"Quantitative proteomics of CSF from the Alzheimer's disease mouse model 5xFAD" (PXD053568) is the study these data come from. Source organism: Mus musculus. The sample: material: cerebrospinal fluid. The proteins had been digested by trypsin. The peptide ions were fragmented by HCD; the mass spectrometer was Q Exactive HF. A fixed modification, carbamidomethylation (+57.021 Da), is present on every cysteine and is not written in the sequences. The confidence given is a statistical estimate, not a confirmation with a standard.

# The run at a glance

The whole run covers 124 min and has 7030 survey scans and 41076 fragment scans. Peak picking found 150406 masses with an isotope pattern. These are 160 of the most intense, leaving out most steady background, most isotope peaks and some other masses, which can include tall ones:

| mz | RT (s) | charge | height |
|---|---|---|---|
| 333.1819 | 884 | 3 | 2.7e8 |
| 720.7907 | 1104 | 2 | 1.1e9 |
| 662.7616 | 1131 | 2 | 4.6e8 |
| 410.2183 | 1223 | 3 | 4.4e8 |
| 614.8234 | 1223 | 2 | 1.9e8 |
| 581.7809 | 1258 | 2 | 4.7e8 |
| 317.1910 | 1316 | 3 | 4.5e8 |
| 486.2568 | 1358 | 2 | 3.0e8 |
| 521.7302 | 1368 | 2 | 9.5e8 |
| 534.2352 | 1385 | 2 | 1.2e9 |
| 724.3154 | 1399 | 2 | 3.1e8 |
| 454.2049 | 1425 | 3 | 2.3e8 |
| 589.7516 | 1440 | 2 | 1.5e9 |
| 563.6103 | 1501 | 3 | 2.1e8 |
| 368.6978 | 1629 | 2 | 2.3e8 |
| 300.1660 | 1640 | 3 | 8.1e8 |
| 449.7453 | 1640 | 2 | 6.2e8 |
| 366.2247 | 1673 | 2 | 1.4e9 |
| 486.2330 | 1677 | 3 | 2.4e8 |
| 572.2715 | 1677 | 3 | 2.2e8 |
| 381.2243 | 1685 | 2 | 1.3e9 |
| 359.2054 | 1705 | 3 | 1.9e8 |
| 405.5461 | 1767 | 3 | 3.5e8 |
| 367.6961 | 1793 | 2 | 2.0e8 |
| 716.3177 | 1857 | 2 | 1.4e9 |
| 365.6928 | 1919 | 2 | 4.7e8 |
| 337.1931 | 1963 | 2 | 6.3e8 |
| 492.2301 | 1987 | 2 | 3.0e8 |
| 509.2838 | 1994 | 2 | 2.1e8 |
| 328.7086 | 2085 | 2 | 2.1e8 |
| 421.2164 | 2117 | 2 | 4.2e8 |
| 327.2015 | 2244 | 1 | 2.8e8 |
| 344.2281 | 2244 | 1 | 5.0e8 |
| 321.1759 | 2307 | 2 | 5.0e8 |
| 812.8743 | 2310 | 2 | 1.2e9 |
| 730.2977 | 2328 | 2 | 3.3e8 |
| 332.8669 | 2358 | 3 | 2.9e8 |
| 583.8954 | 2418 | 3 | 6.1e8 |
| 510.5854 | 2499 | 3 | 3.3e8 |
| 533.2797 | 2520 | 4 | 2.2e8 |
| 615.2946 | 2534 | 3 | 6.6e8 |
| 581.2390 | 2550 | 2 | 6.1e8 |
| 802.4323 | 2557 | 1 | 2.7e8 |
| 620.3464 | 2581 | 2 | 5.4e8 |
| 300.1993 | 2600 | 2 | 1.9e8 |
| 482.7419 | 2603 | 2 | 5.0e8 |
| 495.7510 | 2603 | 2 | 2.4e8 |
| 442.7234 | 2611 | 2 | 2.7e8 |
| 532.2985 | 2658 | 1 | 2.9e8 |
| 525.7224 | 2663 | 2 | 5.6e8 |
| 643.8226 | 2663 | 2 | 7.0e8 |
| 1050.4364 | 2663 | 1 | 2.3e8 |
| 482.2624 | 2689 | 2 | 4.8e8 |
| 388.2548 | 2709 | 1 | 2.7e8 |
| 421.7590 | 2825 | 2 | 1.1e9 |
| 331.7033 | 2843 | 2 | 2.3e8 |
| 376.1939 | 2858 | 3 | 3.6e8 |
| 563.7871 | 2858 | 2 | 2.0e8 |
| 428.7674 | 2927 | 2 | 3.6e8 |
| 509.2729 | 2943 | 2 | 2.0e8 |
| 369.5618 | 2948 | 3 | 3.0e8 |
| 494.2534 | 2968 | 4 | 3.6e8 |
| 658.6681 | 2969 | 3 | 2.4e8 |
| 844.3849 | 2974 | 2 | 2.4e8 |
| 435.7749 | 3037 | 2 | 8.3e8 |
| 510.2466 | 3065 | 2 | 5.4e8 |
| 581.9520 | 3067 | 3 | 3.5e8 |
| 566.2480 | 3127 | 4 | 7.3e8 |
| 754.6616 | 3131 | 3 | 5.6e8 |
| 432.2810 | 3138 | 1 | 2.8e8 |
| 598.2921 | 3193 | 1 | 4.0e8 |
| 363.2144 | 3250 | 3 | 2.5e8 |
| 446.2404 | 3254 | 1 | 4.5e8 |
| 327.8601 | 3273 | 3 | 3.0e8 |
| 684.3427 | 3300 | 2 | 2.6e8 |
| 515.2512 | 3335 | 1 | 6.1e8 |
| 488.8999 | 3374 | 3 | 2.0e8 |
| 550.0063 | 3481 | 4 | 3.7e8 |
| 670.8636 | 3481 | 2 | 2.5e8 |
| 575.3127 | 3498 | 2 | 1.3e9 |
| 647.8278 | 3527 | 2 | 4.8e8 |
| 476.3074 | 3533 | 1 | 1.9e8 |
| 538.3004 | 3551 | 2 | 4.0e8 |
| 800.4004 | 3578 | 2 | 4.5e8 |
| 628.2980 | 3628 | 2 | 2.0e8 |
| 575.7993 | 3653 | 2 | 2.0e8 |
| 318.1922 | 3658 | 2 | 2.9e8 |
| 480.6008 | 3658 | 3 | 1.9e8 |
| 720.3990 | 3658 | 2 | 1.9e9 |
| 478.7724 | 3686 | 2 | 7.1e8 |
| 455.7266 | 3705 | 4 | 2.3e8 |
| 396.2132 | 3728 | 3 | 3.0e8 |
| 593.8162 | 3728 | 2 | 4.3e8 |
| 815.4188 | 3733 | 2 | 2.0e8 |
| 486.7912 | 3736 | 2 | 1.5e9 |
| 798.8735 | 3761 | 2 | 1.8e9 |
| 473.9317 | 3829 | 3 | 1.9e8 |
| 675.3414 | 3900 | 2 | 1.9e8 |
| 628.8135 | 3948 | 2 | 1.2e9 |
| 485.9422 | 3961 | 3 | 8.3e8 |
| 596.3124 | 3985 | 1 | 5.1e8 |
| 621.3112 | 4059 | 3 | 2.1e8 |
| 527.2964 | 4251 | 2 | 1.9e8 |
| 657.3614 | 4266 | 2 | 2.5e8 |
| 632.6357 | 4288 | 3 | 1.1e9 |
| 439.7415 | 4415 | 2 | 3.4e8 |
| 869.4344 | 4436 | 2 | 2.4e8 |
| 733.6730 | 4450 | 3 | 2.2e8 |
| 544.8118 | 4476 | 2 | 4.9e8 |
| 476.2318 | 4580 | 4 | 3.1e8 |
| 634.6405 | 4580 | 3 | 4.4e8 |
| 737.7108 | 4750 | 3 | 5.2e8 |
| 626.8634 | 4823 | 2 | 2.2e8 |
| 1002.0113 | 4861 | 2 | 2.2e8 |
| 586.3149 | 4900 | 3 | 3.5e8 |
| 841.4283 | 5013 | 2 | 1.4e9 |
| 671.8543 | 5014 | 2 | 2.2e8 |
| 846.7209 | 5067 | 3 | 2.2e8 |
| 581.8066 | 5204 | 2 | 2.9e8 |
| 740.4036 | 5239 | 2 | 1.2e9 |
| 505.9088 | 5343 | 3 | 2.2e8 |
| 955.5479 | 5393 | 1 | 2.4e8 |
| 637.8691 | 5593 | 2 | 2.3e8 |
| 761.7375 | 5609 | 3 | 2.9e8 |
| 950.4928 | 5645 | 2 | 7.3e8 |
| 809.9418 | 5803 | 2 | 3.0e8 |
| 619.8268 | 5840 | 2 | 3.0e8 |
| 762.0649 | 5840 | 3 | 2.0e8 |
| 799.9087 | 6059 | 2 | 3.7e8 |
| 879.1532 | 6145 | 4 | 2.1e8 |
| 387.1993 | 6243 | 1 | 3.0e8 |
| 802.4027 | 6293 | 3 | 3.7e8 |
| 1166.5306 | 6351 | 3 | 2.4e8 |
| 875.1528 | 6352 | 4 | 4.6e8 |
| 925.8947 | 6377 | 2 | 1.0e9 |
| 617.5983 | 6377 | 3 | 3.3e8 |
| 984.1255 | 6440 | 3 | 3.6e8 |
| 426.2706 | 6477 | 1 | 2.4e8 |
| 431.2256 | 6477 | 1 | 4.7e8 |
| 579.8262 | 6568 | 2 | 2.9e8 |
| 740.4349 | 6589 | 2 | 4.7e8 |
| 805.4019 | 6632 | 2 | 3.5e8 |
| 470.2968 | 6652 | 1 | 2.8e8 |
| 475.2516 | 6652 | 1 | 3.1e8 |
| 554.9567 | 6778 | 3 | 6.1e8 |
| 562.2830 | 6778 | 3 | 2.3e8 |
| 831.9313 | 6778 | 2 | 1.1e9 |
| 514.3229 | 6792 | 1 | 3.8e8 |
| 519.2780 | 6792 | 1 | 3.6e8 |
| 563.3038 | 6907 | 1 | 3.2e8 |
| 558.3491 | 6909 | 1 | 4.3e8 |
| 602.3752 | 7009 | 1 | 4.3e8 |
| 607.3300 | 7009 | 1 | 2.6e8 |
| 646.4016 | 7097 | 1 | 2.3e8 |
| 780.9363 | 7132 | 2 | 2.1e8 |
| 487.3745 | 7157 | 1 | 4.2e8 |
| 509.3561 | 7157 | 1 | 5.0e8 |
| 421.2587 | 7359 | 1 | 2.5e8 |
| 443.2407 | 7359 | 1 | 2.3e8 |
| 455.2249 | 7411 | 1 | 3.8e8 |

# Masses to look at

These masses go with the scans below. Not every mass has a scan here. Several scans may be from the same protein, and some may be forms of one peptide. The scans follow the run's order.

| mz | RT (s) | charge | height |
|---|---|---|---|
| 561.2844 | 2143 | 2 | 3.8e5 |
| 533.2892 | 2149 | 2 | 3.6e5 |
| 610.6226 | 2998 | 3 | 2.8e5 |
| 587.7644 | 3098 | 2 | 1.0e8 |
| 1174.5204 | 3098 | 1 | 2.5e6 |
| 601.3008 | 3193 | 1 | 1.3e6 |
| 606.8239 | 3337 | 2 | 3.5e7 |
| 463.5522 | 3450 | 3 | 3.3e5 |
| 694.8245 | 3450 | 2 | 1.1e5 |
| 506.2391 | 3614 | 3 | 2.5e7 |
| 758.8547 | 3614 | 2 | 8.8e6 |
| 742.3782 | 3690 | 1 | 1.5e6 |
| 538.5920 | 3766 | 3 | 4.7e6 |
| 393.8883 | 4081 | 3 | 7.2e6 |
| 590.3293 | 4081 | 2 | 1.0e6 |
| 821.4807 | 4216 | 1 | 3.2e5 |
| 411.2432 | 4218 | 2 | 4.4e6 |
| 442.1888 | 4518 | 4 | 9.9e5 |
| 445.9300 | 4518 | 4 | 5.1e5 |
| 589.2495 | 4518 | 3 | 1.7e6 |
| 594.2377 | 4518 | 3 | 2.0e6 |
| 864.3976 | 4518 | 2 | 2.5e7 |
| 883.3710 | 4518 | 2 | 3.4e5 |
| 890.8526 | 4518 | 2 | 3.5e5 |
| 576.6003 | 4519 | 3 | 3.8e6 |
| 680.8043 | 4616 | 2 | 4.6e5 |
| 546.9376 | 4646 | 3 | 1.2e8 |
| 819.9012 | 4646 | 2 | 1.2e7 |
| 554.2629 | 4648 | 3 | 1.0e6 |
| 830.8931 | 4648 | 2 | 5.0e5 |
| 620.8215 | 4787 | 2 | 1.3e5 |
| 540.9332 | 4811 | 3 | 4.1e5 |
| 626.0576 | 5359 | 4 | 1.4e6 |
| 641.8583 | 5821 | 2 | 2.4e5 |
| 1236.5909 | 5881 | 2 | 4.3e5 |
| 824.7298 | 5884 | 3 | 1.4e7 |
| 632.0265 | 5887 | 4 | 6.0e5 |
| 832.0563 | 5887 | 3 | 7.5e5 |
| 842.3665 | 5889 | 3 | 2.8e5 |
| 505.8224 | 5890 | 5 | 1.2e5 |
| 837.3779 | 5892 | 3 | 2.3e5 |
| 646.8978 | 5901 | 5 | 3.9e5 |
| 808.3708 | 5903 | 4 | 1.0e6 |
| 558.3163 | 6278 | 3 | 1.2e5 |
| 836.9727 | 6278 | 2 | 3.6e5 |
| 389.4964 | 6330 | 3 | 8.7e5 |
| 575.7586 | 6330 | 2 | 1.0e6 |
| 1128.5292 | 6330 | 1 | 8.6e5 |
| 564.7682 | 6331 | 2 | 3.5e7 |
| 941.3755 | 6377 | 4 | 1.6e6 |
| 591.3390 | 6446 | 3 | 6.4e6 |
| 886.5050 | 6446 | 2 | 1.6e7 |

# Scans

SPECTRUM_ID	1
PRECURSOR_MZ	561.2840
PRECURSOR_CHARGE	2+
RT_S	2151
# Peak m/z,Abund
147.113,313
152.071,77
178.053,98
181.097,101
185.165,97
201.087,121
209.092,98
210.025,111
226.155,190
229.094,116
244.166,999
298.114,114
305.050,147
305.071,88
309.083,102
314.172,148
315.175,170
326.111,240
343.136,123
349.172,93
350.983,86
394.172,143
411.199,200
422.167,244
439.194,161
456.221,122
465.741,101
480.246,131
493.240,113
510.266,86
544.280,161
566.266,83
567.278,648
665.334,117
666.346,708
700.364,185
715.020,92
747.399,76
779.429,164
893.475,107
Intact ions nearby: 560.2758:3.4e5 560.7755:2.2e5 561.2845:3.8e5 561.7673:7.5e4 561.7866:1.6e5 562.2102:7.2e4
Interpreted peaks: none
Suggested sequence: not identified

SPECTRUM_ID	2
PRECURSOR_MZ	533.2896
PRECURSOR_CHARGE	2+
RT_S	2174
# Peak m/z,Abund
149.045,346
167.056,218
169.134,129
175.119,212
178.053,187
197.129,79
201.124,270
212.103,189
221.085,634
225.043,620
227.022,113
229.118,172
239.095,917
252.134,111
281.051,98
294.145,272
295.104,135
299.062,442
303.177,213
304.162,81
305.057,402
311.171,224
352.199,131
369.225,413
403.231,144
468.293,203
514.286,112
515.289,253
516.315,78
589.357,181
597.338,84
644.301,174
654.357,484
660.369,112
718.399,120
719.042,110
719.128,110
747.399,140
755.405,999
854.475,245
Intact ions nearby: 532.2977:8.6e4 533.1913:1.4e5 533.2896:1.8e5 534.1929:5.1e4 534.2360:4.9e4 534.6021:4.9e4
Interpreted peaks: y7 755.405; y6 654.357; y3 369.225; b3-NH3 294.145; y8 854.475; b3 311.171; y1 175.119; y4 468.293; b2 212.103; y3-NH3 352.199; y5 597.338
Suggested sequence: NPVTGEVPPR
How sure: 99%
From: Hemopexin (Hpx, Q91X72)

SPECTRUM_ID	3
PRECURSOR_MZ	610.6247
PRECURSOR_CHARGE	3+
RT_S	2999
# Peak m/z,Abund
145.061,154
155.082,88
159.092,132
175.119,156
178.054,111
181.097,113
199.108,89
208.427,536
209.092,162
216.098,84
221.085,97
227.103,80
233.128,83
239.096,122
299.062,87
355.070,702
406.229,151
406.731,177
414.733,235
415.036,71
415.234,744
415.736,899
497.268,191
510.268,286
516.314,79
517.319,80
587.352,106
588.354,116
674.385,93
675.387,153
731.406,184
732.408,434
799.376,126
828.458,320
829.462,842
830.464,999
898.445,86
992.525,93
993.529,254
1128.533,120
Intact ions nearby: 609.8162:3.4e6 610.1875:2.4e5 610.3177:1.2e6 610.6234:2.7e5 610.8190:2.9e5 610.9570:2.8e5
Interpreted peaks: y4 510.268; b2 145.061; Imm-W 159.092; y6 799.376; y9 1128.533; y7 898.445; b3 216.098
Suggested sequence: SGAQATWTEVSW(ox)PHEK
How sure: 40%
Not ruled out: none of these, probability 60%
From: Hemopexin (Hpx, Q91X72), if the peptide is right

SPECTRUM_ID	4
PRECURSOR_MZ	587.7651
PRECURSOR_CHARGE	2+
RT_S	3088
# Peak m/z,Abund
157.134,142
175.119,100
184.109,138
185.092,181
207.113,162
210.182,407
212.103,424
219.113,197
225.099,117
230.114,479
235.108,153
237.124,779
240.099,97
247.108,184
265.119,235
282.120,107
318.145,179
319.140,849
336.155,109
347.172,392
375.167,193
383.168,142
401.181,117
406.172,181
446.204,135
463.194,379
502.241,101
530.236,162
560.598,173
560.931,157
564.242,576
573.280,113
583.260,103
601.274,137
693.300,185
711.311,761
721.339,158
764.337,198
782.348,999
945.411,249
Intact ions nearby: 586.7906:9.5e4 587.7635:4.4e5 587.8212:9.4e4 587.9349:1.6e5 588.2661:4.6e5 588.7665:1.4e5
Interpreted peaks: y7 782.348; y2 319.140; int. TY-CO 237.124; y6 711.311; y5 564.242; b3 230.114; b3-H2O 212.103; y4 463.194; y8 945.411; int. TY 265.119; y7-H2O 764.337; int. AF 219.113; b4-H2O 375.167; y6-H2O 693.300; int. TY-H2O 247.108; y3 406.172; int. ATY-H2O 318.145; int. YA-CO 207.113; int. YA 235.108; int. TGSH 383.168; b5-H2O 446.204; int. SH 225.099; int. ATY 336.155; int. GSH 282.120
Suggested sequence: GATYAFTGSHY
How sure: 99%
From: Hemopexin (Hpx, Q91X72)

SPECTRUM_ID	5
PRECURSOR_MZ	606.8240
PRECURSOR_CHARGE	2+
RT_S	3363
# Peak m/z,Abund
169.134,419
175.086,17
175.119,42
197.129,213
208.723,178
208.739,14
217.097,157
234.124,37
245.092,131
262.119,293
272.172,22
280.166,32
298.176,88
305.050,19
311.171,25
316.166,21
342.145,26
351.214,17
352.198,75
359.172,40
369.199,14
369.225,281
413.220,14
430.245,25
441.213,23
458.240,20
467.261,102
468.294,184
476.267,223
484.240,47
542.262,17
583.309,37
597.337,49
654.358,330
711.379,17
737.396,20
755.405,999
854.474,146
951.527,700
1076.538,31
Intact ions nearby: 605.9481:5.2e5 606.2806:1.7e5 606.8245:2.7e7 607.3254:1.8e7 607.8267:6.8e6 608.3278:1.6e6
Relative to scan 2, the neutral mass is about 147.07 Da heavier. The peaks in common include scan 2's y1, y3, y4, y5, y6, y7 and y8. Moved by the same mass: that scan's b2 to 359.172 (b3 here), b3 to 458.240 (b4 here).
Interpreted peaks: y7 755.405; y9 951.527; int. PV-CO 169.134; y6 654.358; b2 262.119; y3 369.225; y9++ 476.267; int. PV 197.129; y4 468.294; y8 854.474; b2-NH3 245.092; y9-H2O++ 467.261; int. PVT 298.176; y3-NH3 352.198; y5 597.337; int. PVTGE 484.240; y1 175.119; b3 359.172; a2 234.124; int. PVTGEV 583.309; int. PVT-H2O 280.166; b3-NH3 342.145; int. NPV 311.171; a4 430.245; b4-NH3 441.213; y2 272.172; y7-H2O 737.396; b4 458.240; b5-NH3 542.262; y3-H2O 351.214; y7-H2O++ 369.199
Suggested sequence: FNPVTGEVPPR
How sure: 99%
From: Hemopexin (Hpx, Q91X72)

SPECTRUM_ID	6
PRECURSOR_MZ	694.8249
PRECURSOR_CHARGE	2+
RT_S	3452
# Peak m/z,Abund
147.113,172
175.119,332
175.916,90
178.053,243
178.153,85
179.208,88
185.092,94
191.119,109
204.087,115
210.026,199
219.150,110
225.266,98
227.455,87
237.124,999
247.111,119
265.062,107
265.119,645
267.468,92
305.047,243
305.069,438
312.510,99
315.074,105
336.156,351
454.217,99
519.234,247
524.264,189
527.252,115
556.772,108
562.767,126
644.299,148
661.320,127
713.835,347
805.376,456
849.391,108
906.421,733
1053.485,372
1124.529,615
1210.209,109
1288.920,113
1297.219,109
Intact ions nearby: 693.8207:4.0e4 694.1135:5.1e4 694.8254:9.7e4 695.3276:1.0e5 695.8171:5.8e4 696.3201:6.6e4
Interpreted peaks: a2 237.124; y7 906.421; b2 265.119; y9 1124.529; y6 805.376; y8 1053.485; b3 336.156; y1 175.119; y3 524.264; y10++ 644.299; y4 661.320; y9++ 562.767; b2-H2O 247.111; y8++ 527.252
Suggested sequence: TYAFTGSHYWR
How sure: 99%
From: Hemopexin (Hpx, Q91X72)

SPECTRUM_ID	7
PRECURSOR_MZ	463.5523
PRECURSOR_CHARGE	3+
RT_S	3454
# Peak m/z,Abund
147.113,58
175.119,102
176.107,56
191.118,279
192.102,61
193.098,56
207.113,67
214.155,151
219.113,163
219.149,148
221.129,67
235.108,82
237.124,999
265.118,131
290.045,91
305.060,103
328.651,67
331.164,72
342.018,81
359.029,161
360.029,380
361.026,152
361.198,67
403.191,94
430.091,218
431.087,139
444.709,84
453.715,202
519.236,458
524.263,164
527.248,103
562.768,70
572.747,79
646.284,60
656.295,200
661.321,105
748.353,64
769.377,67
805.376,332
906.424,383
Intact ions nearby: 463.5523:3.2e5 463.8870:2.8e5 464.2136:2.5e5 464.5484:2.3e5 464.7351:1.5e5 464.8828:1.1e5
The same neutral mass as scan 6, at another charge and at about the same time. The peaks in common include scan 6's b2, y1, y3, y4, y6, y7, y8++ and y9++.
Interpreted peaks: a2 237.124; y7 906.424; y6 805.376; int. AF-CO 191.118; y7++ 453.715; y3 524.263; int. AF 219.113; b2 265.118; y4 661.321; y8++ 527.248; y1 175.119; y6++ 403.191; y7-H2O++ 444.709; int. YA 235.108; y4++ 331.164; y9++ 562.768; y2 361.198; int. YA-CO 207.113; y5 748.353
Suggested sequence: TYAFTGSHYWR
How sure: 99%
From: Hemopexin (Hpx, Q91X72)

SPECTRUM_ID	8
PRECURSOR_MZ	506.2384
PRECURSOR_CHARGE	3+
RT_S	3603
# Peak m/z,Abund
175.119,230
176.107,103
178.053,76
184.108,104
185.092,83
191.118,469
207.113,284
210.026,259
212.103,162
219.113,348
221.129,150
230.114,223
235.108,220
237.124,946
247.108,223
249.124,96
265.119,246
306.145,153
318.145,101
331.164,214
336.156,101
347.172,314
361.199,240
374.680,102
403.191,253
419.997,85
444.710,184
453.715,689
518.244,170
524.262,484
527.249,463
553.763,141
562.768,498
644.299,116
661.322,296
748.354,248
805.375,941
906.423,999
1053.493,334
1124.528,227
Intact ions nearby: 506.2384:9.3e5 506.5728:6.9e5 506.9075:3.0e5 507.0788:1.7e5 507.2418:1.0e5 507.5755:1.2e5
Compared with scan 6, the neutral mass is about 128.06 Da heavier. Recurring here: scan 6's y4, y6, y7, y8, y8++, y9, y9++ and y10++.
Interpreted peaks: y7 906.423; int. TY-CO 237.124; y6 805.375; y7++ 453.715; y9++ 562.768; y3 524.262; int. AF-CO 191.118; y8++ 527.249; int. AF 219.113; y8 1053.493; y4 661.322; int. YA-CO 207.113; y6++ 403.191; y5 748.354; int. TY 265.119; y2 361.199; y1 175.119; y9 1124.528; b3 230.114; int. TY-H2O 247.108; int. YA 235.108; y4++ 331.164; y7-H2O++ 444.710; y8-H2O++ 518.244; b3-H2O 212.103; int. FTG 306.145; int. FT-CO 221.129; y9-H2O++ 553.763; y10++ 644.299; y5++ 374.680; int. ATY 336.156; int. ATY-H2O 318.145; int. FT 249.124
Suggested sequence: GATYAFTGSHYWR
How sure: 99%
From: Hemopexin (Hpx, Q91X72)

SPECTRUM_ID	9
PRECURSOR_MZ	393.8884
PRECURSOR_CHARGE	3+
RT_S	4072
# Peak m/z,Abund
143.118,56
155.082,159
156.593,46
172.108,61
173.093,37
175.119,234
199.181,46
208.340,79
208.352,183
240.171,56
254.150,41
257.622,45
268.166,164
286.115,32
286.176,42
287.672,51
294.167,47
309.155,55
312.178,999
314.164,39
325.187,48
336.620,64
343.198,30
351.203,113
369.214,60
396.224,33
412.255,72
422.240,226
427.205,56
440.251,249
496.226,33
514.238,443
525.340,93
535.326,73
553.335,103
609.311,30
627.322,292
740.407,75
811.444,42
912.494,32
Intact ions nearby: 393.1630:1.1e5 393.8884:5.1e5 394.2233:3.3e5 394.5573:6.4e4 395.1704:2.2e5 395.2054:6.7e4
Interpreted peaks: y2 312.178; y4 514.238; y5 627.322; b5 440.251; y1 175.119; b5-H2O 422.240; b3 268.166; b2 155.082; b4-H2O 351.203; b6 553.335; a6 525.340; y6 740.407; b6-H2O 535.326; a5 412.255; b4 369.214; y3 427.205; a3 240.171; y2-H2O 294.167; y2++ 156.593; y4++ 257.622; int. LTA 286.176; y7 811.444; y5++ 314.164; int. TA 173.093; y4-H2O 496.226; y8 912.494; int. GLTA 343.198; y5-H2O 609.311
Suggested sequence: PGLTALLSDHR
How sure: 99%
From: Hemopexin (Hpx, Q91X72)

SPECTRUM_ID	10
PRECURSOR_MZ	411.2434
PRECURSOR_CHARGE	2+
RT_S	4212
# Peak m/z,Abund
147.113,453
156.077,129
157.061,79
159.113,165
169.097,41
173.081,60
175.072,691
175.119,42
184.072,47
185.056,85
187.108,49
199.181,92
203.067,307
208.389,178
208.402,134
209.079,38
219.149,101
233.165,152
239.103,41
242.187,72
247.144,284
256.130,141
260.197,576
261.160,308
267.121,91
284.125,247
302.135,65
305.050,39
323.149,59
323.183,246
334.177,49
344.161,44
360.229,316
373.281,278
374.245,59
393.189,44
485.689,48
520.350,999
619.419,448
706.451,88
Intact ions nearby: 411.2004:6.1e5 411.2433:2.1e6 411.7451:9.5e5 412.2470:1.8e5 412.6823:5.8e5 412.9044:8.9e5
Interpreted peaks: y4 520.350; a2 175.072; y2 260.197; y1 147.113; y5 619.419; int. VFL 360.229; int. FL 261.160; b2 203.067; int. VF 247.144; y3 373.281; b3-H2O 284.125; int. SV-CO 159.113; int. FL-CO 233.165; int. VF-CO 219.149; y6 706.451; b2-H2O 185.056; y2-H2O 242.187; b3 302.135; int. FLI 374.245; int. SV 187.108; int. SVF 334.177; int. SV-H2O 169.097
Suggested sequence: DSVFLIK
How sure: 99%
From: Hemopexin (Hpx, Q91X72)

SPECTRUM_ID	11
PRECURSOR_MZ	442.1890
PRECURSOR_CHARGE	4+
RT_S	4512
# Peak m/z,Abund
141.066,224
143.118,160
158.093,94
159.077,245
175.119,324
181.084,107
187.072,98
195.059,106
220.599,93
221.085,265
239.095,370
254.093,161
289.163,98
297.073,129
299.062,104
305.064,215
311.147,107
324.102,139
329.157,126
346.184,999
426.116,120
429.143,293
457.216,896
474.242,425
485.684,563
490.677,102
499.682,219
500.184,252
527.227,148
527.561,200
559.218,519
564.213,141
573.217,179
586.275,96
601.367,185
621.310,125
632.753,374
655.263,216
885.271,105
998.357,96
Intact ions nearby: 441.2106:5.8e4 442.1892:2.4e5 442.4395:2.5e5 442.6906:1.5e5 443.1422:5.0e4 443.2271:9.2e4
Interpreted peaks: y3 346.184; y4-NH3 457.216; y4 474.242; y1 175.119; a2 159.077; y3-NH3 329.157; y5 621.310; b8 885.271; y2 289.163; b2 187.072; b9 998.357; y1-NH3 158.093
Suggested sequence: GECQSEGVLFFQGNR, carrying a calcium ion in place of two protons (+37.947 Da) at an undetermined site
How sure: 90%
From: Hemopexin (Hpx, Q91X72)

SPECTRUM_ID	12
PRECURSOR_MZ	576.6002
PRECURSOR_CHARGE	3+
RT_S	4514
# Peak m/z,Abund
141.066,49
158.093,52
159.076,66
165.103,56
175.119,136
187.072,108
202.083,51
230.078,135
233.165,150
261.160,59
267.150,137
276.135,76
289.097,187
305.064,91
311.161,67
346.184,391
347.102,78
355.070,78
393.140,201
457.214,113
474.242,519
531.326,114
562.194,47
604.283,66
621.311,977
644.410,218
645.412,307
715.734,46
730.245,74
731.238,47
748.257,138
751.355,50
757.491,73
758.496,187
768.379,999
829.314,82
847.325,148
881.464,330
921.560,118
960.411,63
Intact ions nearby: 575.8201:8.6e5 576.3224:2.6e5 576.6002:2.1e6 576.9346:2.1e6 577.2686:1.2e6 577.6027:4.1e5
Relative to scan 11, this peptide measures about 37.95 Da lighter. The peaks in common include scan 11's b2, y1, y3, y4 and y5. Moved by the same mass: scan 11's b8 to 847.325, b9 to 960.411.
Interpreted peaks: y6 768.379; y5 621.311; y4 474.242; y3 346.184; y7 881.464; int. CQ 289.097; int. LF-CO 233.165; b8 847.325; b7 748.257; y1 175.119; y4-NH3 457.214; b2 187.072; b8-H2O 829.314; b3 347.102; int. FQ 276.135; b7-H2O 730.245; y5++ 311.161; y5-NH3 604.283; a2 159.076; b9 960.411; int. LF 261.160; y1-NH3 158.093; y6-NH3 751.355; b7-NH3 731.238; b5 562.194
Suggested sequence: GECQSEGVLFFQGNR
How sure: 99%
From: Hemopexin (Hpx, Q91X72)
Apparently also in the isolation window: NDYIISVVAR, 2+, precursor 575.32. Ions: b2 230.078; b3 393.140; y5 531.326; y6 644.410; y7 757.491

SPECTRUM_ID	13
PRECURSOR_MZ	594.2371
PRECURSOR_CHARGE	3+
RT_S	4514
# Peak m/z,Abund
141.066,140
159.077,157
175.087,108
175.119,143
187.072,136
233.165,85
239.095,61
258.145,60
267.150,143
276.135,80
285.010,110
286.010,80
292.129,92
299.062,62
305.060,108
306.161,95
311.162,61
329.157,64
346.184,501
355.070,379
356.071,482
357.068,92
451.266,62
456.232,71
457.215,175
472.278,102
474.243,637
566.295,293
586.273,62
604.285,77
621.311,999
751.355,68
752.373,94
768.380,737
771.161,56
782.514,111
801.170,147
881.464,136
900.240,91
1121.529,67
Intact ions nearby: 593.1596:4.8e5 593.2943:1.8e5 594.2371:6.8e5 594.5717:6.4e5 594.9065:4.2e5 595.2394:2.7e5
Relative to scan 12, the neutral mass is about 52.91 Da heavier. Recurring here: scan 12's b2, y1, y3, y4, y5, y5++, y6 and y7. Shifted by that mass: that scan's b7 to 801.170, b8 to 900.240.
Interpreted peaks: y5 621.311; y6 768.380; y4 474.243; y3 346.184; y4-NH3 457.215; a2 159.077; b7 801.170; y1 175.119; b2 187.072; y7 881.464; b8 900.240; int. FQ 276.135; y5-NH3 604.285; y4-H2O 456.232; y6-NH3 751.355; y3-NH3 329.157; y5++ 311.162
Suggested sequence: GECQSEGVLFFQGNR plus an iron(III) ion in place of three protons (+52.911 Da), site not determined
How sure: 90%
From: Hemopexin (Hpx, Q91X72)

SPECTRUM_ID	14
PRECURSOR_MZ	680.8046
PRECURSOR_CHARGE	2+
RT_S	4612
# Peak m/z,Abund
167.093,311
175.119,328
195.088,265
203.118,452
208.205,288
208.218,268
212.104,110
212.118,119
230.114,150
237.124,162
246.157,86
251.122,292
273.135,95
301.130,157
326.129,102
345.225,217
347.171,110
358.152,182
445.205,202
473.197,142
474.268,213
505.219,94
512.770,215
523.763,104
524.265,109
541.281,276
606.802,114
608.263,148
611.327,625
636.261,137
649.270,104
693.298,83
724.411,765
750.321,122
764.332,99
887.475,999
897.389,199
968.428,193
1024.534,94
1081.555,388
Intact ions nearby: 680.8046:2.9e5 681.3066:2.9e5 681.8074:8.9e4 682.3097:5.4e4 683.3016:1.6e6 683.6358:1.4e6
Relative to scan 8, this peptide measures about 156.10 Da lighter. The peaks in common include that scan's b3. Shifted by that mass: scan 8's y4 to 505.219 (y3 here), y6 to 649.270 (y5 here), y7 to 750.321 (y6 here), y8 to 897.389 (y7 here), y9 to 968.428 (y8 here).
Interpreted peaks: y7 897.389; y8 968.428; b3 230.114; y6 750.321; b3-H2O 212.104; y5 649.270; y3 505.219
Suggested sequence: GATYAFTGSHYW
How sure: 90%
From: Hemopexin (Hpx, Q91X72)

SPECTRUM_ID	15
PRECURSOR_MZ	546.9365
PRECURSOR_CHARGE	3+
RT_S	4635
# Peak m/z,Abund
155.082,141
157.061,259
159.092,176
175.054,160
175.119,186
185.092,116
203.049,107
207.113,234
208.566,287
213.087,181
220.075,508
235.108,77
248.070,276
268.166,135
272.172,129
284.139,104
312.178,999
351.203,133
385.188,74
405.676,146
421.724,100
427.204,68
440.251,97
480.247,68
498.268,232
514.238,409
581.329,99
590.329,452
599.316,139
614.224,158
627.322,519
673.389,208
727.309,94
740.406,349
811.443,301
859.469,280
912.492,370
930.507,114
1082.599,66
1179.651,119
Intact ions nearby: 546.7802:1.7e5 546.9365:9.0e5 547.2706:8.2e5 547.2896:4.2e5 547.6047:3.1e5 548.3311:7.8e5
Relative to scan 9, the neutral mass is about 459.14 Da heavier. Shared peaks include that scan's y1, y2, y3, y4, y5, y6, y7 and y8. Moved by the same mass: scan 9's b2 to 614.224 (b6 here), b3 to 727.309 (b7 here).
Interpreted peaks: y2 312.178; y5 627.322; a2 220.075; y11++ 590.329; y4 514.238; y8 912.492; y6 740.406; y7 811.443; b2 248.070; y1 175.119; int. PD 213.087; b6 614.224; int. PG 155.082; int. PGL 268.166; y11 1179.651; int. SP 185.092; y11-H2O++ 581.329; int. PGLTA 440.251; b7 727.309; y3 427.204; int. PDPGL 480.247; y10 1082.599
Suggested sequence: CSPDPGLTALLSDHR
How sure: 99%
From: Hemopexin (Hpx, Q91X72)

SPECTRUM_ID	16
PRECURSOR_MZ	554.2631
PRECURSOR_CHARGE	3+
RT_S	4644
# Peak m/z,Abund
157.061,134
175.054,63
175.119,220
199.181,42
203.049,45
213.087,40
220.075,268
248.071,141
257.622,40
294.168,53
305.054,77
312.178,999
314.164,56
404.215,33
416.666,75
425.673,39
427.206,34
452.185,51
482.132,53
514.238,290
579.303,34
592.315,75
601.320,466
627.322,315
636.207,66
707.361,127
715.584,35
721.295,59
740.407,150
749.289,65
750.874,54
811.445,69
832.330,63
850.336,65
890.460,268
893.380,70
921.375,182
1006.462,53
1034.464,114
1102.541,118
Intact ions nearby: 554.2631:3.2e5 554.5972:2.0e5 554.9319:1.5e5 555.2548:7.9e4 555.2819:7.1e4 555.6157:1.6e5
Relative to scan 15, the neutral mass is about 21.98 Da heavier. The peaks in common include that scan's b2, y1, y2, y3, y4, y5, y6 and y7. Moved by the same mass: that scan's b6 to 636.207, b7 to 749.289.
Interpreted peaks: y2 312.178; y5 627.322; y4 514.238; a2 220.075; y1 175.119; b9 921.375; y6 740.407; b2 248.071; y13++ 707.361; b10 1034.464; a9 893.380; y7 811.445; b6 636.207; b7 749.289; b8 850.336; b8-H2O 832.330; a7 721.295; y5++ 314.164; y14++ 750.874; y2-H2O 294.168; a10 1006.462; b4 482.132; y4++ 257.622; y3 427.206
Suggested sequence: CSPDPGLTALLSDHR plus a sodium ion in place of a proton (+21.982 Da), site not determined
How sure: 90%
From: Hemopexin (Hpx, Q91X72)

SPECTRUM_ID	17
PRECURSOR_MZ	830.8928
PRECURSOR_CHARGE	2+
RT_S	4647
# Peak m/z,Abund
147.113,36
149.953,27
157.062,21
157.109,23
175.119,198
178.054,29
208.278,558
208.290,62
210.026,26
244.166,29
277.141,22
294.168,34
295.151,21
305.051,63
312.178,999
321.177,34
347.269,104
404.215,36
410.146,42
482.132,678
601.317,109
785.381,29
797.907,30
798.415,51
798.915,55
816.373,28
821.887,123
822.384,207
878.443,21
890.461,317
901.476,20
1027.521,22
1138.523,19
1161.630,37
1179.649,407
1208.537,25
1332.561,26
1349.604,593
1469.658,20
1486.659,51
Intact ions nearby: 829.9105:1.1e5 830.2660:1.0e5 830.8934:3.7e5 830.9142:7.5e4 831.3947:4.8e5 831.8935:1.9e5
Interpreted peaks: none
Suggested sequence: no confident match

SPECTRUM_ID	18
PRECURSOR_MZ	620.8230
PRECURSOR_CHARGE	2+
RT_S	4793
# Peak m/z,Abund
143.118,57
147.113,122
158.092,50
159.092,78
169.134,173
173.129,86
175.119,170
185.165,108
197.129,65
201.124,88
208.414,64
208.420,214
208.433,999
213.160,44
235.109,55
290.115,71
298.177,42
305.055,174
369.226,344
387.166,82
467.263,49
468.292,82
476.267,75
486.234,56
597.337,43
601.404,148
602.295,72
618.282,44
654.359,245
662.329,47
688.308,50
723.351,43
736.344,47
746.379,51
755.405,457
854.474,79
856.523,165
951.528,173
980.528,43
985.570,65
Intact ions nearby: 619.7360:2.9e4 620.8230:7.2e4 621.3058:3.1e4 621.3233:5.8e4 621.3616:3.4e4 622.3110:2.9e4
Against scan 5, the neutral mass is about 28.00 Da heavier. Shared peaks include that scan's y3, y4, y5, y6, y7, y8, y9 and y9++. Shifted by that mass: that scan's b2 to 290.115, b3 to 387.166, b4 to 486.234.
Interpreted peaks: y7 755.405; y3 369.226; y6 654.359; y9 951.528; y1 175.119; b3 387.166; y4 468.292; y8 854.474; y9++ 476.267; b2 290.115; b4 486.234; y1-NH3 158.092; y9-H2O++ 467.263; y5 597.337; int. PVT 298.177
Suggested sequence: (fo)-FNPVTGEVPPR
How sure: 90%
From: Hemopexin (Hpx, Q91X72)

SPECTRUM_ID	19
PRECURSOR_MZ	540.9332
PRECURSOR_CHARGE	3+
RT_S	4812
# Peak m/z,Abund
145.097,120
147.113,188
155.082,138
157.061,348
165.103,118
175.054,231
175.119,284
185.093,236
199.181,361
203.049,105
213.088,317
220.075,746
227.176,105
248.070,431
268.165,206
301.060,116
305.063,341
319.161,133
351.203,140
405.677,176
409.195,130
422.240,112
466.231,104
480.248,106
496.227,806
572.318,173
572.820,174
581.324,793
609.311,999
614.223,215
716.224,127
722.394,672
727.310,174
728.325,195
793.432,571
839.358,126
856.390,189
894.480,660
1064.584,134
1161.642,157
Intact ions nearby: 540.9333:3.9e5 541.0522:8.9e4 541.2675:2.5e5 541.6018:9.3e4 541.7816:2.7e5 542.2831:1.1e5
Relative to scan 15, this peptide measures about 18.01 Da lighter. Recurring here: scan 15's b2, b6, b7 and y1. Moved by the same mass: scan 15's y3 to 409.195, y4 to 496.227, y5 to 609.311, y6 to 722.394, y7 to 793.432.
Interpreted peaks: y5 609.311; y4 496.227; y11++ 581.324; a2 220.075; y6 722.394; y8 894.480; y7 793.432; b2 248.070; int. LL-CO 199.181; int. PD 213.088; y1 175.119; int. SP 185.093; b6 614.223; int. PGL 268.165; y11-H2O++ iso1 572.820; b7 727.310; y11-H2O++ 572.318; y11 1161.642; int. PG 155.082; y10 1064.584; y3 409.195; int. PDPGL 480.248; int. LL 227.176
Suggested sequence: CSPDPGLTALLSD(-h2o)HR
How sure: 85%
Not ruled out: none of these, probability 15%
From: Hemopexin (Hpx, Q91X72)

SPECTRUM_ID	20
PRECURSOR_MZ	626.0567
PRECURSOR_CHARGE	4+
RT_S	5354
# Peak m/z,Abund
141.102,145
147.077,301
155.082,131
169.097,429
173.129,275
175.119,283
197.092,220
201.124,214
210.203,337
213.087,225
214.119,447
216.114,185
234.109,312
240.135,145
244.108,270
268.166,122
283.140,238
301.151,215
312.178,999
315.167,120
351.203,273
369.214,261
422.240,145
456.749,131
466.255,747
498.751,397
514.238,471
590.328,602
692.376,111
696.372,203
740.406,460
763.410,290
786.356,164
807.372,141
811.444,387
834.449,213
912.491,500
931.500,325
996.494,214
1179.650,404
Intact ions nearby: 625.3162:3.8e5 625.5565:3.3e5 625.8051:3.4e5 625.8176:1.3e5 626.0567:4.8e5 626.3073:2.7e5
Compared with scan 15, this peptide measures about 862.41 Da heavier. The peaks in common include that scan's y1, y2, y4, y6, y7, y8, y11 and y11++.
Interpreted peaks: y2 312.178; y11++ 590.328; y8 912.491; y4 514.238; y6 740.406; y11 1179.650; y7 811.444; y1 175.119; int. PGLT 369.214; y13++ 696.372; y8++ 456.749; int. PGL 268.166
Suggested sequence: THPM(ox)HSRCSPDPGLTALLSDHR
How sure: 75%
Not ruled out: THP(ox)MHSRCSPDPGLTALLSDHR, probability 5%; none of these, probability 20%
Same sequence; the site is what is uncertain.
From: Hemopexin (Hpx, Q91X72), if the peptide is right

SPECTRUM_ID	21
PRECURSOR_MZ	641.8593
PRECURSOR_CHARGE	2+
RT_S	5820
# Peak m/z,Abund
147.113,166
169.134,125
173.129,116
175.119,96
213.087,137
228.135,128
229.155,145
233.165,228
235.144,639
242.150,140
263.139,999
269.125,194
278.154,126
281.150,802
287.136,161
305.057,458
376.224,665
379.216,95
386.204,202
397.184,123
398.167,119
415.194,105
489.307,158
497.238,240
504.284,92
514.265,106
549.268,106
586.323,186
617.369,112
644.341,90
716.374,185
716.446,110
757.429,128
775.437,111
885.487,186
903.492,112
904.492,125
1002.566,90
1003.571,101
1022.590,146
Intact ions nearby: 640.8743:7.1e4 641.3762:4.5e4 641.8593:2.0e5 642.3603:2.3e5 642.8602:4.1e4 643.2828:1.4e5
Interpreted peaks: b2 263.139; y2 281.150; b3 376.224; a2 235.144; int. GTQV 386.204; int. QGT-H2O 269.125; b8-H2O 885.487; int. QGT 287.136; b4 489.307; int. IQ 242.150; int. QV 228.135; b7-H2O 757.429; b8 iso1 904.492; b8 903.492; b5 617.369; b7 775.437; int. QGTQ 415.194; b9 iso1 1003.571; b9 1002.566
Suggested sequence: VYLIQGTQVYV
How sure: 99%
From: Hemopexin (Hpx, Q91X72)

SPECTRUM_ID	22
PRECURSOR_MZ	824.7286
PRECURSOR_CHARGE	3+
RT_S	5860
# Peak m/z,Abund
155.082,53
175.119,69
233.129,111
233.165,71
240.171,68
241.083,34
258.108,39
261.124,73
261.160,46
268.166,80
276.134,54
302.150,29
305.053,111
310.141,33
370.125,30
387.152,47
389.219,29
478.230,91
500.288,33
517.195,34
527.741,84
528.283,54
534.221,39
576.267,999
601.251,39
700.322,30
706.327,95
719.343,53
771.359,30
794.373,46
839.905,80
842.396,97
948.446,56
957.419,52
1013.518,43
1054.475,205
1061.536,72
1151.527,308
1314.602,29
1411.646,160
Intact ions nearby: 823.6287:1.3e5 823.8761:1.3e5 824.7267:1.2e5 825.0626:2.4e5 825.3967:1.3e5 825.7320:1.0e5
Interpreted peaks: y10++ 576.267; y10 1151.527; y9 1054.475; y12 1411.646; int. PY-CO 233.129; y7 842.396; y12++ 706.327; y9++ 527.741; y15++ 839.905; int. PGI 268.166; int. PY 261.124; b9 1061.536; a2 233.165; y1 175.119; b8 948.446; int. FQ 276.134; int. PGIPY 528.283; int. PG 155.082; y8 957.419; int. QEE 387.152; b2 261.160; b6 794.373; int. FQEE 534.221; int. QE 258.108; y4 601.251; int. PPD 310.141; y6 771.359; y5 700.322; b3 389.219; y11 1314.602; int. FPG 302.150
Suggested sequence: LFQEEFPGIPYPPDAAVECHR
How sure: 99%
From: Hemopexin (Hpx, Q91X72)

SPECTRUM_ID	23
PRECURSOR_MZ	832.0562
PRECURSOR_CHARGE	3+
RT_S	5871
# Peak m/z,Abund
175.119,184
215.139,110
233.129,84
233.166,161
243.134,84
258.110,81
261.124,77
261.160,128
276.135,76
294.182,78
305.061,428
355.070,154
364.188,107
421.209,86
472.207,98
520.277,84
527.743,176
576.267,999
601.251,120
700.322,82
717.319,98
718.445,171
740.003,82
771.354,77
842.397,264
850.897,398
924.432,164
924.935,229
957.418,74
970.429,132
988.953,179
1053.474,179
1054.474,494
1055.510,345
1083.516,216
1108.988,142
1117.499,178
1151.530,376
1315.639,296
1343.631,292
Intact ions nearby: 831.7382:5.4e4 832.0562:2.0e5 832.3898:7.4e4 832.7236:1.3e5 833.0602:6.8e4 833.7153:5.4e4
Interpreted peaks: none
Suggested sequence: no peptide assigned

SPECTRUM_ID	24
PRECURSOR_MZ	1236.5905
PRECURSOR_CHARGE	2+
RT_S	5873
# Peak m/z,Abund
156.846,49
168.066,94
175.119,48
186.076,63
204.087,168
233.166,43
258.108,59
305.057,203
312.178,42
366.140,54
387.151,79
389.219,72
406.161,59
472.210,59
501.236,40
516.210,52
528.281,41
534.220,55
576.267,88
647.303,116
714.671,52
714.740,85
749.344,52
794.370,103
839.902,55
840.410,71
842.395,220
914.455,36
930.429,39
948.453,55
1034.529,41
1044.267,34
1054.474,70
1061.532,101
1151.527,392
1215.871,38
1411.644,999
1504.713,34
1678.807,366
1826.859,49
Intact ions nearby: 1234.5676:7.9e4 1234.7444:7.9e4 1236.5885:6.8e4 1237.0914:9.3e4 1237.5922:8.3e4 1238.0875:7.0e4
The same neutral mass as scan 22, in a different charge state and at about the same time. Shared peaks include scan 22's b9, y1, y7, y9, y10, y10++, y12 and y15++.
Interpreted peaks: y12 1411.644; y10 1151.527; y15 1678.807; y7 842.395; b5 647.303; b6 794.370; b9 1061.532; y10++ 576.267; int. QEE 387.151; b3 389.219; y15++ iso1 840.410; y9 1054.474; int. EEF 406.161; int. QE 258.108; y3 472.210; b8 948.453; int. FQEE 534.220; y15++ 839.902; y1 175.119; a2 233.166; y2 312.178; int. PGIPY 528.281; b4-NH3 501.236; b8-H2O 930.429
Suggested sequence: LFQEEFPGIPYPPDAAVECHR
How sure: 99%
From: Hemopexin (Hpx, Q91X72)

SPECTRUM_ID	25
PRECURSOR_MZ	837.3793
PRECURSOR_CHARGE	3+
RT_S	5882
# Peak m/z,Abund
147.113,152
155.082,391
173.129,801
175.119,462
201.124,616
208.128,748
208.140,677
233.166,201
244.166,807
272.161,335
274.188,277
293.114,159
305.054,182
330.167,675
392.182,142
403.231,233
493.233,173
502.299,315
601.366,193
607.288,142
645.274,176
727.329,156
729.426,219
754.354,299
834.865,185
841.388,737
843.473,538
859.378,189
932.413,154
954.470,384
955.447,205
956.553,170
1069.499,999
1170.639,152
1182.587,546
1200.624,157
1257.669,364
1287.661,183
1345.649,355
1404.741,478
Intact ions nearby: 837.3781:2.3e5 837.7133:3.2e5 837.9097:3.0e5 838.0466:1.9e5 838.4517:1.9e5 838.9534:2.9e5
Interpreted peaks: none
Suggested sequence: no confident match

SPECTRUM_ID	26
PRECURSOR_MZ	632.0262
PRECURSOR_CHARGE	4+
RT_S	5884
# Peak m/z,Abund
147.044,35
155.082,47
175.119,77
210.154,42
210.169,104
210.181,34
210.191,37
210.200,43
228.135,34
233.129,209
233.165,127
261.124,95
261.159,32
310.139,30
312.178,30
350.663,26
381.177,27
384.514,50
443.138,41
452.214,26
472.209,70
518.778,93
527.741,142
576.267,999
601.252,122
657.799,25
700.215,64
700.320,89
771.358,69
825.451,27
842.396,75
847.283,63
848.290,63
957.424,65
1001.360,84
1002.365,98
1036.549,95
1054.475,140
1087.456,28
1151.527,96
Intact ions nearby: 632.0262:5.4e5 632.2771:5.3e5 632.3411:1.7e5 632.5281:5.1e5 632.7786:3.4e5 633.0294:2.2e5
Against scan 24, this peptide measures about 52.91 Da heavier. Recurring here: that scan's y1, y2, y3, y7, y9, y10 and y10++. Moved by the same mass: scan 24's b5 to 700.215, b6 to 847.283, b8 to 1001.360.
Interpreted peaks: y10++ 576.267; int. PY-CO 233.129; y9++ 527.741; y9 1054.475; a2 233.165; y4 601.252; b8 iso1 1002.365; y10 1151.527; int. PY 261.124; y5 700.320; b8 1001.360; y1 175.119; y7 842.396; y3 472.209; y6 771.358; y8 957.424; b5 700.215; b6 iso1 848.290; b6 847.283; y10+++ 384.514; int. PG 155.082; b2 261.159; int. PPD 310.139; y2 312.178; int. PPDA 381.177; y5++ 350.663; int. PPDAA 452.214; y11++ 657.799
Suggested sequence: LFQEEFPGIPYPPDAAVECHR with an iron(III) ion in place of three protons (+52.911 Da) (unlocalised)
How sure: 90%
From: Hemopexin (Hpx, Q91X72)

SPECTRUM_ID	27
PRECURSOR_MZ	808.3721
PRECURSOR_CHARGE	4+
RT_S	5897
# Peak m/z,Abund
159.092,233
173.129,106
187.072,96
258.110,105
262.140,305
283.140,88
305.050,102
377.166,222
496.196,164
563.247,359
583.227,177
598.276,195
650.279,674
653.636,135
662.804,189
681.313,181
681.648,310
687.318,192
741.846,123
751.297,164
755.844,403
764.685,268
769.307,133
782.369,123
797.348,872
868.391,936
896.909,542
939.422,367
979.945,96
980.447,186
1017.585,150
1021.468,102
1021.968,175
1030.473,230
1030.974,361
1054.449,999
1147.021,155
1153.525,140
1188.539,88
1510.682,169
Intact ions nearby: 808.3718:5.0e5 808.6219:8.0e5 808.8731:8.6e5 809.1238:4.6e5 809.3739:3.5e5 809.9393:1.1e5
Interpreted peaks: y9 1054.449; y7 868.391; y6 797.348; y5 650.279; b15++ 896.909; b12++ 755.844; y8 939.422; b18-H2O++ iso1 1030.974; y4 563.247; y2 262.140; b20+++ 764.685; Imm-W 159.092; b18-H2O++ 1030.473; y3 377.166; b15+++ 598.276; b11++ 662.804; b17-NH3++ 980.447; b5 583.227; b12 1510.682; b6-H2O 751.297; b4 496.196; y10 1153.525; b6 769.307; int. DAA 258.110; int. DA 187.072; b17-H2O++ 979.945; int. PQG 283.140
Suggested sequence: DGWHSWPIAHHWPQGPSTVDAAFSWDDK
How sure: 99%
From: Hemopexin (Hpx, Q91X72)

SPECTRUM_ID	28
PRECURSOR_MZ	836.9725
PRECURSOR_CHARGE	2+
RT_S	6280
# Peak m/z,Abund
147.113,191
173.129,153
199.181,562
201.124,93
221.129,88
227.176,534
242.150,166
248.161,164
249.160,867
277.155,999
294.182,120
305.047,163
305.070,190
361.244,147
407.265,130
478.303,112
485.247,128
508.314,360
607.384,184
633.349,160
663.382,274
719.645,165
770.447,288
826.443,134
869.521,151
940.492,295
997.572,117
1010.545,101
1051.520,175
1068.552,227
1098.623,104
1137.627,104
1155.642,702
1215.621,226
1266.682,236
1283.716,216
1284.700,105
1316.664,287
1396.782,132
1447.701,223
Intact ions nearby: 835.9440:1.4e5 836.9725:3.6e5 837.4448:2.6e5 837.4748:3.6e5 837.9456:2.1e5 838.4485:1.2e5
Interpreted peaks: b2 277.155; a2 249.160; y10 1155.642; int. LI-CO 199.181; int. LI 227.176; y4 508.314; y6 770.447; y11-NH3 1266.682; y11 1283.716; y1 147.113; y5 607.384; int. IQ 242.150; y2 248.161; y11-H2O++ 633.349; y7 869.521; y3 361.244; y12 1396.782; y8 997.572; y10-H2O 1137.627; y9 1098.623
Suggested sequence: YLIQGTQVYVFLTK
How sure: 99%
From: Hemopexin (Hpx, Q91X72)

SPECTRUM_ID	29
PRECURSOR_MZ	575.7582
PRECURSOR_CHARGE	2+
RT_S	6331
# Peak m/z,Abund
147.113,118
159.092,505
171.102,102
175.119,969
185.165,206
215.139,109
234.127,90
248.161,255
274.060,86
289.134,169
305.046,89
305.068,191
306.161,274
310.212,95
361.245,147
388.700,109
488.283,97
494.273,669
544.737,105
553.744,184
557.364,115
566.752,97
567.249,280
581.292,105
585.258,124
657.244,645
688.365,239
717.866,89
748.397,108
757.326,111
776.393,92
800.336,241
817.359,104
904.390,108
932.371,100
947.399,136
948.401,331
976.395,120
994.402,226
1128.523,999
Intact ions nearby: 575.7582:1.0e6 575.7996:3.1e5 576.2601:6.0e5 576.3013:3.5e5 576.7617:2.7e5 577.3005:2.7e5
Interpreted peaks: none
Suggested sequence: unassigned

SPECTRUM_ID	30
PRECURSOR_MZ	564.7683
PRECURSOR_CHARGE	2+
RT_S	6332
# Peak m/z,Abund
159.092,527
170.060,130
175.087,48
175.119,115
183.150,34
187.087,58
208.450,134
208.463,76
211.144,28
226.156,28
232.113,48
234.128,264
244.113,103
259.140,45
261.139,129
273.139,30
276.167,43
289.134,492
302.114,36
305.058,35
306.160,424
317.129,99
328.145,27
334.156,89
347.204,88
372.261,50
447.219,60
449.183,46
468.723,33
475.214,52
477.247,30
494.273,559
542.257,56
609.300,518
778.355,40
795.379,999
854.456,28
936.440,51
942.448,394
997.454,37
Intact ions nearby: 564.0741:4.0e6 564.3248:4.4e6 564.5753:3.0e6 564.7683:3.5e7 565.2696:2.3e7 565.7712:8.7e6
Interpreted peaks: y6 795.379; y4 494.273; Imm-W 159.092; y5 609.300; a2 306.160; y7 942.448; y1 175.119; b2 334.156; y3 347.204; int. FWD 449.183; y2-NH3 259.140; y2 276.167; y6-NH3 778.355; int. WD 302.114; y4-NH3 477.247
Suggested sequence: WFWDFATR
How sure: 99%
From: Hemopexin (Hpx, Q91X72)

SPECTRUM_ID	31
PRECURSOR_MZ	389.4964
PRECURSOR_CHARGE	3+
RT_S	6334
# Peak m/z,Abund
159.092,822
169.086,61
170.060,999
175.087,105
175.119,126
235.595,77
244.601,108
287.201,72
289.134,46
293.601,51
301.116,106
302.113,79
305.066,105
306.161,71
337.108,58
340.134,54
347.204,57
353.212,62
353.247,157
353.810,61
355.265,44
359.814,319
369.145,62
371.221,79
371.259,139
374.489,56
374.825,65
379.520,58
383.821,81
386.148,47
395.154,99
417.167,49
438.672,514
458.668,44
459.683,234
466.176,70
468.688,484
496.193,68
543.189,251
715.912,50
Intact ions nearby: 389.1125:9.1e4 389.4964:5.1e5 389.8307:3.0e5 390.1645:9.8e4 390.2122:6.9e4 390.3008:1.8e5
Interpreted peaks: Imm-W 159.092; y1 175.119; parent-NH3+++ 383.821; a2 306.161; y3 347.204; y6++ 417.167
Suggested sequence: WFWDFATR and a calcium ion in place of two protons (+37.947 Da), position not fixed by the fragments
How sure: 30%
Not ruled out: none of these, probability 70%
From: Hemopexin (Hpx, Q91X72), if the peptide is right

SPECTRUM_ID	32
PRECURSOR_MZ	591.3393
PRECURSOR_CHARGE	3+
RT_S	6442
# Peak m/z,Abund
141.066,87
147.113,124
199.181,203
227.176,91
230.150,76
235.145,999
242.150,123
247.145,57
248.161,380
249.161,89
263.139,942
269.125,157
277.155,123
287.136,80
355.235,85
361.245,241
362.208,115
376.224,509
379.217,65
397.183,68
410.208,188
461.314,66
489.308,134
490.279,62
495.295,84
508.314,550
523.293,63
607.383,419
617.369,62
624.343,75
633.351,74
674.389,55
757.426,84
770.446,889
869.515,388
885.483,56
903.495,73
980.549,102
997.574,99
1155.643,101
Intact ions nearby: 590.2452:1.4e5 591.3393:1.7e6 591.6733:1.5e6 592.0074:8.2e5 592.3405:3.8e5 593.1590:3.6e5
Compared with scan 28, this peptide measures about 99.07 Da heavier. Recurring here: scan 28's y2, y3, y4, y5, y6, y7, y8 and y10. Shifted by that mass: scan 28's b2 to 376.224 (b3 here).
Interpreted peaks: a2 235.145; b2 263.139; y6 770.446; y4 508.314; b3 376.224; y5 607.383; y7 869.515; y2 248.161; y3 361.245; int. LI-CO 199.181; int. YVF 410.208; int. QGT-H2O 269.125; b4 489.308; y1 147.113; int. IQ 242.150; int. YL 277.155; int. VYV 362.208; y8-NH3 980.549; y10 1155.643; y8 997.574; int. LI 227.176; int. YL-CO 249.161; int. LIQ 355.235; b7-H2O 757.426; int. QGT 287.136; y2-H2O 230.150; y11-H2O++ 633.351; b8 903.495; a4 461.314; int. YVFL 523.293; b5 617.369; int. VF 247.145; b8-H2O 885.483; b6 674.389
Suggested sequence: VYLIQGTQVYVFLTK
How sure: 99%
From: Hemopexin (Hpx, Q91X72)

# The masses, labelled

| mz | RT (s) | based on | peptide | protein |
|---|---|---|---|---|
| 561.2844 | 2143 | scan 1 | unknown | - |
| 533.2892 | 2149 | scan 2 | NPVTGEVPPR | Hpx |
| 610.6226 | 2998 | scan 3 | SGAQATWTEVSW(ox)PHEK (only a guess) | Hpx, if the peptide is right |
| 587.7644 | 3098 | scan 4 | GATYAFTGSHY | Hpx |
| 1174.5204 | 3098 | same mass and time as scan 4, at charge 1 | GATYAFTGSHY | Hpx |
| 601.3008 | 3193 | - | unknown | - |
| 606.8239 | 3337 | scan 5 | FNPVTGEVPPR | Hpx |
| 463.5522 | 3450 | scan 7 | TYAFTGSHYWR | Hpx |
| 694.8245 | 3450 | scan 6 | TYAFTGSHYWR | Hpx |
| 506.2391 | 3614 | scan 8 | GATYAFTGSHYWR | Hpx |
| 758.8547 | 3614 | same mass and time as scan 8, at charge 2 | GATYAFTGSHYWR | Hpx |
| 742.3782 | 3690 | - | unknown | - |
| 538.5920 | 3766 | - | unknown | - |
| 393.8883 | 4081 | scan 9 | PGLTALLSDHR | Hpx |
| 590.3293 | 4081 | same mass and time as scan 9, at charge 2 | PGLTALLSDHR | Hpx |
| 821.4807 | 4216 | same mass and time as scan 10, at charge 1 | DSVFLIK | Hpx |
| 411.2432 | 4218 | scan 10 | DSVFLIK | Hpx |
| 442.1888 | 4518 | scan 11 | GECQSEGVLFFQGNR + a calcium ion in place of two protons (+37.947 Da) (site open) | Hpx |
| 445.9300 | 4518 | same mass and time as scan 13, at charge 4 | GECQSEGVLFFQGNR + an iron(III) ion in place of three protons (+52.911 Da) (site open) | Hpx |
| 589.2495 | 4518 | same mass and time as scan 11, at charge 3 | GECQSEGVLFFQGNR with a calcium ion in place of two protons (+37.947 Da); the site is not settled | Hpx |
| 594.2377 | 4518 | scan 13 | GECQSEGVLFFQGNR with an iron(III) ion in place of three protons (+52.911 Da) (unlocalised) | Hpx |
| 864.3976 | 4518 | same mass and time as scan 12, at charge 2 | GECQSEGVLFFQGNR | Hpx |
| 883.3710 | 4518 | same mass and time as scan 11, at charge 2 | GECQSEGVLFFQGNR with a calcium ion in place of two protons (+37.947 Da); the site is not settled | Hpx |
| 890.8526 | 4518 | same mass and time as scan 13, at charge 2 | GECQSEGVLFFQGNR with an iron(III) ion in place of three protons (+52.911 Da) (unlocalised) | Hpx |
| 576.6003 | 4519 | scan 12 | GECQSEGVLFFQGNR | Hpx |
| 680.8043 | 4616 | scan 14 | GATYAFTGSHYW | Hpx |
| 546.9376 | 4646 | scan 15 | CSPDPGLTALLSDHR | Hpx |
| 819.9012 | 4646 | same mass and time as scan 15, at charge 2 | CSPDPGLTALLSDHR | Hpx |
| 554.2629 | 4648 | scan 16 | CSPDPGLTALLSDHR + a sodium ion in place of a proton (+21.982 Da) (site open) | Hpx |
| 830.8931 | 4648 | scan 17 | unknown | - |
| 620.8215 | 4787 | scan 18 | (fo)-FNPVTGEVPPR | Hpx |
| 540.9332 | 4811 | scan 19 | CSPDPGLTALLSD(-h2o)HR | Hpx |
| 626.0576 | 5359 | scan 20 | THPM(ox)HSRCSPDPGLTALLSDHR (uncertain) | Hpx, if the peptide is right |
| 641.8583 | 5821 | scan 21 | VYLIQGTQVYV | Hpx |
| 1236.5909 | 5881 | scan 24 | LFQEEFPGIPYPPDAAVECHR | Hpx |
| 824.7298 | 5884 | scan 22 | LFQEEFPGIPYPPDAAVECHR | Hpx |
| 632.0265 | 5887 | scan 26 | LFQEEFPGIPYPPDAAVECHR with an iron(III) ion in place of three protons (+52.911 Da); the site is not settled | Hpx |
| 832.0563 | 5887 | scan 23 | unknown | - |
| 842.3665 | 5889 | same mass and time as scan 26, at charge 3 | LFQEEFPGIPYPPDAAVECHR with an iron(III) ion in place of three protons (+52.911 Da); the site is not settled | Hpx |
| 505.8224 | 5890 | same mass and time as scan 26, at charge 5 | LFQEEFPGIPYPPDAAVECHR, carrying an iron(III) ion in place of three protons (+52.911 Da) at an undetermined site | Hpx |
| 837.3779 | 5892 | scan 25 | unknown | - |
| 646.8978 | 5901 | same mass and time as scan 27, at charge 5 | DGWHSWPIAHHWPQGPSTVDAAFSWDDK | Hpx |
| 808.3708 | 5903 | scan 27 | DGWHSWPIAHHWPQGPSTVDAAFSWDDK | Hpx |
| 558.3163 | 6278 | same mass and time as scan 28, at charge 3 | YLIQGTQVYVFLTK | Hpx |
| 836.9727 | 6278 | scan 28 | YLIQGTQVYVFLTK | Hpx |
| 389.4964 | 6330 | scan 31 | WFWDFATR with a calcium ion in place of two protons (+37.947 Da); the site is not settled (only a guess) | Hpx, if the peptide is right |
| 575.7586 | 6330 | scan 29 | unknown | - |
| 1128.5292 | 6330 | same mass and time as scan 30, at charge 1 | WFWDFATR | Hpx |
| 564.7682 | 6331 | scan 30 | WFWDFATR | Hpx |
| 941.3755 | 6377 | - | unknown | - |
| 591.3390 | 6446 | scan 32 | VYLIQGTQVYVFLTK | Hpx |
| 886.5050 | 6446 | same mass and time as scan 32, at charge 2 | VYLIQGTQVYVFLTK | Hpx |

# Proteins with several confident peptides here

- Scans 2, 4, 5, 6, 7, 8, 9, 10, 11, 12, 13, 14, 15, 16, 18, 19, 21, 22, 24, 26, 27, 28, 30 and 32: 16 peptides of Hemopexin (Hpx, Q91X72). These scans cover residues 105-111, 130-165, 167-174, 208-218, 255-282 and 288-330 of its 460 residues. Scans 3, 20 and 31 may belong here too.